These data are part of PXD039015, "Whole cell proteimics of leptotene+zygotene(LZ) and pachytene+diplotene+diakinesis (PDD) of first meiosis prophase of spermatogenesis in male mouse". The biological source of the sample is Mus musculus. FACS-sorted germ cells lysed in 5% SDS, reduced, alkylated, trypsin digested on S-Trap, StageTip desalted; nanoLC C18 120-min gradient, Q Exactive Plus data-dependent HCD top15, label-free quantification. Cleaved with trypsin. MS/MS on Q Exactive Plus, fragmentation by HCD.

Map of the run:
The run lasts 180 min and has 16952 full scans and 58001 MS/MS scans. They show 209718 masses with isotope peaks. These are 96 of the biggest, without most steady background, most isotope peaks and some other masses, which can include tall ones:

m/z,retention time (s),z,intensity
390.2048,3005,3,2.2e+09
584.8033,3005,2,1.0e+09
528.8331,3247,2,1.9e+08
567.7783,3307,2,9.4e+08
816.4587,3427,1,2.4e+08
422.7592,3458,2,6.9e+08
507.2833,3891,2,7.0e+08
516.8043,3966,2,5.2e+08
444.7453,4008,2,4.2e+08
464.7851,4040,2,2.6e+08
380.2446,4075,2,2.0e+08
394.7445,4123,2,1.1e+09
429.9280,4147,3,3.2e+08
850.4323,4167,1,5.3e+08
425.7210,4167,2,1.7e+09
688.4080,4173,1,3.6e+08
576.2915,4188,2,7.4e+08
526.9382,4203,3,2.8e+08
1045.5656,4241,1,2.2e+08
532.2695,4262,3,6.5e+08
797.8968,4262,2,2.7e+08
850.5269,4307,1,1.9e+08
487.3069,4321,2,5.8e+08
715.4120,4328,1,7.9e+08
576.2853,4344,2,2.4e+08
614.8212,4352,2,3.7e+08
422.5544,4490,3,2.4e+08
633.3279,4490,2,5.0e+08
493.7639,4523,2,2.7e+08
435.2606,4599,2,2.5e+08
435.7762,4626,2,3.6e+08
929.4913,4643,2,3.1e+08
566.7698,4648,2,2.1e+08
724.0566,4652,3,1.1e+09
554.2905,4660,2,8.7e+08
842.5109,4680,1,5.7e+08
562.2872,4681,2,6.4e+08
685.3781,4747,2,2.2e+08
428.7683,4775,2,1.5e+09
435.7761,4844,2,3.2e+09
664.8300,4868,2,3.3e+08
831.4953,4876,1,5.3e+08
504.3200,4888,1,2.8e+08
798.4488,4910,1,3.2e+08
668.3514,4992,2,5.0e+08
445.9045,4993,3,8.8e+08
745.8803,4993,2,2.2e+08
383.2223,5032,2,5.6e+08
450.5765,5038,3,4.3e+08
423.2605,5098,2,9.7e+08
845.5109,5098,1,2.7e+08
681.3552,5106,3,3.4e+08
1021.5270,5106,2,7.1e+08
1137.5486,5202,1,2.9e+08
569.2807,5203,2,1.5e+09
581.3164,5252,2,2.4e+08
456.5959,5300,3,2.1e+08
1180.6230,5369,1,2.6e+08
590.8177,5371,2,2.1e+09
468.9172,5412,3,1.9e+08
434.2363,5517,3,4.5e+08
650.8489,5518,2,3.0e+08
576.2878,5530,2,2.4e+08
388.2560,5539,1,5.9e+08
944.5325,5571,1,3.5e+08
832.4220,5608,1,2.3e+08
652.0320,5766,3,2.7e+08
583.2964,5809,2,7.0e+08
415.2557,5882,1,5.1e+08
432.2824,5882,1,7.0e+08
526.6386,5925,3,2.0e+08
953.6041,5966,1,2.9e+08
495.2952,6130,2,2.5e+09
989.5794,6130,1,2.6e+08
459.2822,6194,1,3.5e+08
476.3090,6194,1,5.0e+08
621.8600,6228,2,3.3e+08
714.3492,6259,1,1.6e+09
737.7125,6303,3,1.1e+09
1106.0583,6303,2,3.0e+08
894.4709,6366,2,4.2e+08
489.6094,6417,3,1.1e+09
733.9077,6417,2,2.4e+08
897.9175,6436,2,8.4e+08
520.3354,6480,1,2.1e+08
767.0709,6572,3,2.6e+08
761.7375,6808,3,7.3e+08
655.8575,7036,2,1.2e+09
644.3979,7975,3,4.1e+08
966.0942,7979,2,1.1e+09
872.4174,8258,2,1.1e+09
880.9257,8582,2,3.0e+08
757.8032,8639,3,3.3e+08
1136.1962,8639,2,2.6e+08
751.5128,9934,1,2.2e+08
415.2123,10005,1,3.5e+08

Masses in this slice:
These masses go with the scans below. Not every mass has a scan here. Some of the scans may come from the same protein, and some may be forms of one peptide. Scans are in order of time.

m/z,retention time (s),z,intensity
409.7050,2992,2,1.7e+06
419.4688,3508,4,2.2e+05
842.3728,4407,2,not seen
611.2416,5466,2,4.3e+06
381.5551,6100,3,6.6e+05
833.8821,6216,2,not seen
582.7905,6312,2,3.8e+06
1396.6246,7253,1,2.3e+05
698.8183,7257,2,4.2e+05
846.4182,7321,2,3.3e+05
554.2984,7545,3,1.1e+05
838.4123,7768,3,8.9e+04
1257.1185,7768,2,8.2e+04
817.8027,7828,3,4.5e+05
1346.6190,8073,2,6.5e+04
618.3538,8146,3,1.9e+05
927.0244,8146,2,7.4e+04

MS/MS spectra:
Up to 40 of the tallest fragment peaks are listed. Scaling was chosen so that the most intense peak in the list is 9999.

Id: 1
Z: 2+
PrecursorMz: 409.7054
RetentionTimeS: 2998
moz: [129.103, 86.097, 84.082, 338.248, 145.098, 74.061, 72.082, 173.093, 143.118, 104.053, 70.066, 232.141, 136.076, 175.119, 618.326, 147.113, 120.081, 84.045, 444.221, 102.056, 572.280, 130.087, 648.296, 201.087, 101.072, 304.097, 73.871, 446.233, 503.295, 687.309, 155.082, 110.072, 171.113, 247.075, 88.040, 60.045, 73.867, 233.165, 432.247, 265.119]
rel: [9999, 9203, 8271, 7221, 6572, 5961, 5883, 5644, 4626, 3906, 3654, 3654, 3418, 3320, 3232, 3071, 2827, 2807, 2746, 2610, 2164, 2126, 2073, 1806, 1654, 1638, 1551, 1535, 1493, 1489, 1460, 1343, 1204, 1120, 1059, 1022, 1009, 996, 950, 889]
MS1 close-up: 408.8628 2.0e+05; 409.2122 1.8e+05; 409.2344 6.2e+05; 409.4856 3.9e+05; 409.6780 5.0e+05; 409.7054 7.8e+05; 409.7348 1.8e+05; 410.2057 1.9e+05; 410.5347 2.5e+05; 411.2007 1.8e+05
Likeliest peptide: GLSDSSPR
Conf.: 30%
Other contenders: none
Assigned peaks:
175.119	y1
446.233	y4
648.296	y6
171.113	b2
143.118	a2
60.045	Imm-S
70.066	Imm-P
86.097	Imm-L/I
88.040	Imm-D

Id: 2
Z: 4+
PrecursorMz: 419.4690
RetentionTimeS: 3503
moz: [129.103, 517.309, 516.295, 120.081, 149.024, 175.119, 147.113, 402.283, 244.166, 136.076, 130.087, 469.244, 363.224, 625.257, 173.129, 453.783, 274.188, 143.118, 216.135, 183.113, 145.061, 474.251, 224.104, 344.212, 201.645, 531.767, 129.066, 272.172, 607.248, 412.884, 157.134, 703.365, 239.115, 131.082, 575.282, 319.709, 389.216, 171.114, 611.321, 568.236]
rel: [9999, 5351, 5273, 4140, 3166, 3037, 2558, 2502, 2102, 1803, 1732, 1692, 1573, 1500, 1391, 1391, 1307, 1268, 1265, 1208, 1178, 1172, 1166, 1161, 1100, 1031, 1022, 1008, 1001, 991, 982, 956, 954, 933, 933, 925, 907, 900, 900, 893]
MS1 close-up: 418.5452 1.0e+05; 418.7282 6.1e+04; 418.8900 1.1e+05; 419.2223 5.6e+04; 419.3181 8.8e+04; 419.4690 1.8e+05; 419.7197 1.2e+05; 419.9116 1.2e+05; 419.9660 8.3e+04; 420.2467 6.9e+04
Likeliest peptide: AGKPTASDDTSKPFPR
Conf.: 90%
Other contenders: none
Assigned peaks:
175.119	y1
272.172	y2
516.295	y4
474.251	y8^2+
531.767	y9^2+
575.282	y10^2+
129.066	b2
120.081	Imm-F

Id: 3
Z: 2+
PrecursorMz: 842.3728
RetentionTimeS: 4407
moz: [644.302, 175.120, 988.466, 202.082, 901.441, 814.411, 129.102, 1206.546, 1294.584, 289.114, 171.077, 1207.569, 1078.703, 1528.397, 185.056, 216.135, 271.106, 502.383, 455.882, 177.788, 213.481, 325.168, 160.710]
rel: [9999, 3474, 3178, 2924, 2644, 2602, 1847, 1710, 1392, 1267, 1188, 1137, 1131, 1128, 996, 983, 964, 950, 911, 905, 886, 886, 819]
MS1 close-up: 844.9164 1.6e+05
Likeliest peptide: SNSTSSMSSGLPEQDR isolated at M+1
Conf.: 99%
Other contenders: none
Assigned peaks:
175.120	y1
644.302	y5
814.411	y7
901.441	y8
988.466	y9
1206.546	y11
202.082	b2
289.114	b3
185.056	b2-NH3
271.106	b3-H2O

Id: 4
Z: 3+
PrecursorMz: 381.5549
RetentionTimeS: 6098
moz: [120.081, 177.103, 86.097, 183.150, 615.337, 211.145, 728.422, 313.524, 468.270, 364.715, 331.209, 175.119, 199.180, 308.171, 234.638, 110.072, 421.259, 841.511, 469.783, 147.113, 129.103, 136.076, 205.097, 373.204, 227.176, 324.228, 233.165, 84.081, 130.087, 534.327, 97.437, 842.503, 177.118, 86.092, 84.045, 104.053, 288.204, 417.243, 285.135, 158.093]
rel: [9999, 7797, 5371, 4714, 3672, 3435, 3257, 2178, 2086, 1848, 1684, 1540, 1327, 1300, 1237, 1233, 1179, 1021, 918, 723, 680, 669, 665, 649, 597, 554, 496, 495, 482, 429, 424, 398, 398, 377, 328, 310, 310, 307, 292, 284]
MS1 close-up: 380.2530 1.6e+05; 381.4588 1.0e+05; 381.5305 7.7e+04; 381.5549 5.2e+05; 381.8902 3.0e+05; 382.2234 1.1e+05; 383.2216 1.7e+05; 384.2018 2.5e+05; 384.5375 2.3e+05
Likeliest peptide: GFPLIFHGVR
Conf.: 99%
Other contenders: none
Assigned peaks:
175.119	y1
331.209	y3
468.270	y4
234.638	y4^2+
615.337	y5
308.171	y5^2+
728.422	y6
364.715	y6^2+
841.511	y7
421.259	y7^2+
469.783	y8^2+
313.524	y8^3+
205.097	b2
158.093	y1-NH3
177.103	a2
183.150	internal-PL-CO
199.180	internal-LI-CO
211.145	internal-PL
227.176	internal-LI
285.135	internal-FH
324.228	internal-PLI
86.097	Imm-L/I
110.072	Imm-H
120.081	Imm-F

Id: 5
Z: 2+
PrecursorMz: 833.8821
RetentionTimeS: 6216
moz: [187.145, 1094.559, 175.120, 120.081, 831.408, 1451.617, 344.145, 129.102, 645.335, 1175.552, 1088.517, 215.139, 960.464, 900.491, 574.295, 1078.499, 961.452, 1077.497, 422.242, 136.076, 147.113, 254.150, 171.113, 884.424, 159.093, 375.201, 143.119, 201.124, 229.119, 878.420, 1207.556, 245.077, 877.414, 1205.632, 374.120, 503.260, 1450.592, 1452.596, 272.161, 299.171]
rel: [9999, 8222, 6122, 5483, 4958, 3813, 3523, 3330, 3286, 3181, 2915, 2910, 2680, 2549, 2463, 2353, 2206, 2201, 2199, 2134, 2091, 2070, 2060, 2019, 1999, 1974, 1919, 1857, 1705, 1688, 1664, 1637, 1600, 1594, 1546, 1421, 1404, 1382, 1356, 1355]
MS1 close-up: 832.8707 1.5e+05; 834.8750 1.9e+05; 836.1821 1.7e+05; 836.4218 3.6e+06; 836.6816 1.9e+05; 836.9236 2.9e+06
Likeliest peptide: IDDFSQEWAAQAER isolated at M+1
Conf.: 99%
Other contenders: none
Assigned peaks:
175.120	y1
375.201	y3
503.260	y4
574.295	y5
645.335	y6
831.408	y7
960.464	y8
1088.517	y9
1175.552	y10
229.119	b2
344.145	b3
201.124	a2
120.081	Imm-F
159.093	Imm-W

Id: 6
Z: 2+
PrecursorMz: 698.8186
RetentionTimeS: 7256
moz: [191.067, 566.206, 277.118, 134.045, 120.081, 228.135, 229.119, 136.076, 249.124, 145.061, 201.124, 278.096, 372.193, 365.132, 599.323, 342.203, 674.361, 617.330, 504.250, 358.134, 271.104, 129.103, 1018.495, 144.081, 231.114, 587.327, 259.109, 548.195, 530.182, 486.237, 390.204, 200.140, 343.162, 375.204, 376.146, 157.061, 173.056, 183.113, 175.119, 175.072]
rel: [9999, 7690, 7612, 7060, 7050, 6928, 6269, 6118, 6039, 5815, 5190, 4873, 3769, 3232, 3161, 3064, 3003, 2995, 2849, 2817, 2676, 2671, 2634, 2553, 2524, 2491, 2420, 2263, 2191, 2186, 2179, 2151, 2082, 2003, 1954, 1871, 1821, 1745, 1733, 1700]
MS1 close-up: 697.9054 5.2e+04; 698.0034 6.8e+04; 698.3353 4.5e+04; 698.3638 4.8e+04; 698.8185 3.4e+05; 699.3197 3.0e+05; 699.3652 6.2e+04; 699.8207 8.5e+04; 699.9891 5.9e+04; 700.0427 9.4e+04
Likeliest peptide: EFLNIDVGGSSSGD
Conf.: 99%
Other contenders: none
Assigned peaks:
134.045	y1
191.067	y2
278.096	y3
365.132	y4
566.206	y7
277.118	b2
390.204	b3
504.250	b4
617.330	b5
173.056	y2-H2O
548.195	y7-H2O
259.109	b2-H2O
372.193	b3-H2O
486.237	b4-H2O
599.323	b5-H2O
249.124	a2
145.061	internal-GS
157.061	internal-SS-H2O
175.072	internal-SS
200.140	internal-LN-CO
228.135	internal-LN
343.162	internal-NID
375.204	internal-FLN
120.081	Imm-F
Probable second peptide in the scan: DLLVTGAYEITDQSGGAGGLR/3 at m/z 698.36, with y1 175.119, b2 229.119, b3 342.203, y7 587.327, y8 674.361, y11 1018.495

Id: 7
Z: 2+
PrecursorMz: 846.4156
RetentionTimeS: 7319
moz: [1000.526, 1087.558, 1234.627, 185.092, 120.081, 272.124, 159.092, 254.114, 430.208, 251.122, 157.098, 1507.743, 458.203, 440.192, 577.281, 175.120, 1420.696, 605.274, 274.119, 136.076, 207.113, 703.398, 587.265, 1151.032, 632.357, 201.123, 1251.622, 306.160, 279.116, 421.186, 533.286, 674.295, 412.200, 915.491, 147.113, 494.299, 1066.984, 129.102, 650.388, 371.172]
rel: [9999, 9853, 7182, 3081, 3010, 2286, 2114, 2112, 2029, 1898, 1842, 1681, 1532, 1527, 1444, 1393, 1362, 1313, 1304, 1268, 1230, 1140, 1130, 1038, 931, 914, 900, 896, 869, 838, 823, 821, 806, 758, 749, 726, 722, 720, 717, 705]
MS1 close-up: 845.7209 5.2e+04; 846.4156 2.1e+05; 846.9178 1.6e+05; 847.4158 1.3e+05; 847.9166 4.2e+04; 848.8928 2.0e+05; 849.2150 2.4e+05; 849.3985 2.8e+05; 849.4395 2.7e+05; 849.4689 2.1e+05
Likeliest peptide: SPSWFSPAEAVQVMR
Conf.: 99%
Other contenders: none
Assigned peaks:
175.120	y1
306.160	y2
533.286	y4
632.357	y5
703.398	y6
1000.526	y9
1087.558	y10
1234.627	y11
1420.696	y12
1507.743	y13
185.092	b2
272.124	b3
458.203	b4
605.274	b5
254.114	b3-H2O
440.192	b4-H2O
587.265	b5-H2O
674.295	b6-H2O
157.098	a2
430.208	a4
577.281	a5
274.119	internal-SW
371.172	internal-PSW
421.186	internal-SWF
120.081	Imm-F
159.092	Imm-W

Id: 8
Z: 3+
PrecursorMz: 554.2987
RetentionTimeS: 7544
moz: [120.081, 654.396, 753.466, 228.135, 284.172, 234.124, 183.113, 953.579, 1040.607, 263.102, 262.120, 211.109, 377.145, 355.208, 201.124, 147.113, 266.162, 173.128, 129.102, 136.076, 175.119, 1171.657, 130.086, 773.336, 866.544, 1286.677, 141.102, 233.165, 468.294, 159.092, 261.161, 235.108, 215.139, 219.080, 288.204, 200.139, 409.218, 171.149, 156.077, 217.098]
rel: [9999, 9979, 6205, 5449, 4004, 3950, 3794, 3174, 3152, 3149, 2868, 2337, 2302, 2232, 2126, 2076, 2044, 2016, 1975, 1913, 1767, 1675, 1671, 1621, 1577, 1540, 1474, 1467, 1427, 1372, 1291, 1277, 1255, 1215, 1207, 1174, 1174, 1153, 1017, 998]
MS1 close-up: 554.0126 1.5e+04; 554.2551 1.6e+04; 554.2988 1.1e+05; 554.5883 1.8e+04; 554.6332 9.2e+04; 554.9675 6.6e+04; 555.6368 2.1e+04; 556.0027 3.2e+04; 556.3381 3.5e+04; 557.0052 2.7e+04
Likeliest peptide: INFDMSSLVVSLAHK
Conf.: 99%
Other contenders: none
Assigned peaks:
147.113	y1
284.172	y2
355.208	y3
468.294	y4
654.396	y6
753.466	y7
866.544	y8
953.579	y9
1040.607	y10
1171.657	y11
1286.677	y12
228.135	b2
129.102	y1-H2O
130.086	y1-NH3
266.162	y2-H2O
211.109	b2-NH3
200.139	a2
173.128	internal-SL-CO
183.113	internal-SL-H2O
201.124	internal-SL
219.080	internal-MS
234.124	internal-NF-CO
235.108	internal-FD-CO
262.120	internal-NF
263.102	internal-FD
377.145	internal-NFD
409.218	internal-SLAH
120.081	Imm-F

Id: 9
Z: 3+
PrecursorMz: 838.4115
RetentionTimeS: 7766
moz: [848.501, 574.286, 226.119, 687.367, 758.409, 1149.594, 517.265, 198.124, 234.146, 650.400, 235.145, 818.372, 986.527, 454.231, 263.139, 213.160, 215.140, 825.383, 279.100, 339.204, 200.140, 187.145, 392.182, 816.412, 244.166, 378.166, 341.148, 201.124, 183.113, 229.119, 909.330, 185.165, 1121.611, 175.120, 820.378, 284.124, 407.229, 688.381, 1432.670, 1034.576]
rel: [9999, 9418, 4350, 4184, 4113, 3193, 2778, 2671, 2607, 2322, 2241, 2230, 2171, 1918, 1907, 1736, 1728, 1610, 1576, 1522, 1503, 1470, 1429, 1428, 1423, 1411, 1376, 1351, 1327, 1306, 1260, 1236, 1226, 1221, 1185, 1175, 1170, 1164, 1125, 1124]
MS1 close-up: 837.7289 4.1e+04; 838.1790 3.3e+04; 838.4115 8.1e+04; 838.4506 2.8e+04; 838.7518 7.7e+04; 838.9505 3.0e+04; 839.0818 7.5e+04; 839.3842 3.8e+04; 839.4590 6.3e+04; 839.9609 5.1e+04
Likeliest peptide: YVDYLGNPSANGLYDLALGPADSK
Conf.: 90%
Other contenders: none
Assigned peaks:
234.146	y2
517.265	y5
574.286	y6
687.367	y7
758.409	y8
986.527	y10
1149.594	y11
263.139	b2
378.166	b3
825.383	b7
235.145	a2
226.119	internal-GPA
284.124	internal-PAD
339.204	internal-ALGP
341.148	internal-GPAD
392.182	internal-DYL

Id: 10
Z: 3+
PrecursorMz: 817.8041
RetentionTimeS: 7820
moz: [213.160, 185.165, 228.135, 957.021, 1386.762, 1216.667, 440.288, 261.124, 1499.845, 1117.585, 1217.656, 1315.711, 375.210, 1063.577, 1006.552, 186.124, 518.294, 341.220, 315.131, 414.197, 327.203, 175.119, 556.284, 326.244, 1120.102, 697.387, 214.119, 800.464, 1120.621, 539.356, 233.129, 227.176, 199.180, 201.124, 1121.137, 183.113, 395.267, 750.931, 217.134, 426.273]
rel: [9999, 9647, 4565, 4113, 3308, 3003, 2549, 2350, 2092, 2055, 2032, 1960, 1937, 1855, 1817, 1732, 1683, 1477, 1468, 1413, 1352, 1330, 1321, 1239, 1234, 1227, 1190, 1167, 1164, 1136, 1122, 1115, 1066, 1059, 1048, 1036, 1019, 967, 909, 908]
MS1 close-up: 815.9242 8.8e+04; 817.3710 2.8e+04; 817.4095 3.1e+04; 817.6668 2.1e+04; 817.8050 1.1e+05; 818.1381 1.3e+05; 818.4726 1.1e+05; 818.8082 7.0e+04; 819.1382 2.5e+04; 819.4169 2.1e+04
Likeliest peptide: VLLNVGQEVIAVVEENKVSNGLK
Conf.: 90%
Other contenders: none
Assigned peaks:
518.294	y5
1117.585	y10
1315.711	y12
1386.762	y13
1499.845	y14
957.021	y18^2+
1006.552	y19^2+
1063.577	y20^2+
213.160	b2
326.244	b3
440.288	b4
539.356	b5
185.165	a2
186.124	internal-NV-CO
199.180	internal-LL-CO
214.119	internal-NV
227.176	internal-LL
228.135	internal-LN
315.131	internal-GQE
327.203	internal-LNV
341.220	internal-LLN
414.197	internal-VGQE

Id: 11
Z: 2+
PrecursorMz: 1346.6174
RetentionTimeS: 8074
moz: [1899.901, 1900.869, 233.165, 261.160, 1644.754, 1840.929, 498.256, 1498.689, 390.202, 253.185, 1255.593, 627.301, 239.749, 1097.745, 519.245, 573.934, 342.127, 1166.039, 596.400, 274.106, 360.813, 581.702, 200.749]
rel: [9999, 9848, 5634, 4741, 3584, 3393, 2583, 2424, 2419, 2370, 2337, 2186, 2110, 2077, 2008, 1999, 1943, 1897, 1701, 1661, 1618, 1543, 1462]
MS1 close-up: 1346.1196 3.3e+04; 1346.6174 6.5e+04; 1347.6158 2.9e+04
Likeliest peptide: FLEETGDPSAFEIQEELEEYTSK isolated at M+1
Conf.: 85%
Other contenders: none
Assigned peaks:
498.256	y4
627.301	y5
1255.593	y10
1644.754	y13
1899.901	y16
261.160	b2
390.202	b3
519.245	b4
233.165	a2
274.106	internal-TGD

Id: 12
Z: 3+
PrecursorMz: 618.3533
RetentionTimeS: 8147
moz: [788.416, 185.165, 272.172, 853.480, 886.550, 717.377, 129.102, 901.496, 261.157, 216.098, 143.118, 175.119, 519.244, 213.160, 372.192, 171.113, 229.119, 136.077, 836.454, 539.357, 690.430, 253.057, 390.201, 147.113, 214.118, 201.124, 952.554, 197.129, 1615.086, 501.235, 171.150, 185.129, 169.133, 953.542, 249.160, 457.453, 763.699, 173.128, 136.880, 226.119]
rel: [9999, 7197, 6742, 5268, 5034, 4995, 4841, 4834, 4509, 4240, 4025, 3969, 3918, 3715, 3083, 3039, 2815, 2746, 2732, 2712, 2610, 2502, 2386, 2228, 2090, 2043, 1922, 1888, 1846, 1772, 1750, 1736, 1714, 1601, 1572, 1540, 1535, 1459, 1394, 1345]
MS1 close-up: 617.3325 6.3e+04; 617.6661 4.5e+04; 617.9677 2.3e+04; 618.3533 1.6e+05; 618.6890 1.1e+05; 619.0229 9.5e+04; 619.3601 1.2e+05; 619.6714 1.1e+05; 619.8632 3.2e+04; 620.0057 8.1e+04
Relative to scan 10, the neutral mass is about 598.35 Da lighter. The peaks in common include that scan's b2 and b5. Shifted by that mass: that scan's y10 to 519.244 (y4 here), y13 to 788.416 (y7 here), y14 to 901.496 (y8 here).
Likeliest peptide: VLLNVGQEVIAVVEENK
Conf.: 99%
Other contenders: none
Assigned peaks:
147.113	y1
261.157	y2
390.201	y3
519.244	y4
717.377	y6
788.416	y7
901.496	y8
213.160	b2
539.357	b5
853.480	b8
952.554	b9
129.102	y1-H2O
372.192	y3-H2O
501.235	y4-H2O
836.454	b8-NH3
185.165	a2
143.118	internal-AV-CO
171.113	internal-AV
185.129	internal-IA
201.124	internal-EV-CO
214.118	internal-NV
229.119	internal-EV

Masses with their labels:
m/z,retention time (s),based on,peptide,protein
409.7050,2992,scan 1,GLSDSSPR (only a guess),"Mov10l1, if the peptide is right"
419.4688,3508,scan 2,AGKPTASDDTSKPFPR,Abl2
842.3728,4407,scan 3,SNSTSSMSSGLPEQDR isolated at M+1,Abl2
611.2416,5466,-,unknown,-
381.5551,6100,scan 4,GFPLIFHGVR,Mov10l1
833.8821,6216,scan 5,IDDFSQEWAAQAER isolated at M+1,Polr1a
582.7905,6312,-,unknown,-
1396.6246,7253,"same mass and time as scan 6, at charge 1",EFLNIDVGGSSSGD,Slc25a31
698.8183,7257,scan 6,EFLNIDVGGSSSGD,Slc25a31
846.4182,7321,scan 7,SPSWFSPAEAVQVMR,Mov10l1
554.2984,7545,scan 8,INFDMSSLVVSLAHK,Polr1a
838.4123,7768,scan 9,YVDYLGNPSANGLYDLALGPADSK,Polr1a
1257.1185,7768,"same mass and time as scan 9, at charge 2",YVDYLGNPSANGLYDLALGPADSK,Polr1a
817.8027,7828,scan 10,VLLNVGQEVIAVVEENKVSNGLK,Mov10l1
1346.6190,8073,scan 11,FLEETGDPSAFEIQEELEEYTSK isolated at M+1,Polr1a
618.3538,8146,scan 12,VLLNVGQEVIAVVEENK,Mov10l1
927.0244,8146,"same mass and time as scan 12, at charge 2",VLLNVGQEVIAVVEENK,Mov10l1

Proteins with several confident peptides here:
- Scans 2 and 3: 2 peptides of Tyrosine-protein kinase ABL2 (Abl2, Q4JIM5). These scans cover residues 767-798 of its 1182 residues.
- Scans 4, 7, 10 and 12: 4 peptides of RNA helicase Mov10l1 (Mov10l1, Q99MV5). These scans cover residues 17-39, 1015-1024 and 1033-1047 of its 1187 residues. Scan 1 may belong here too.
- Scans 5, 8, 9 and 11: 4 peptides of DNA-directed RNA polymerase I subunit RPA1 (Polr1a, O35134). These scans cover residues 38-61, 145-167, 1174-1187 and 1533-1547 of its 1717 residues.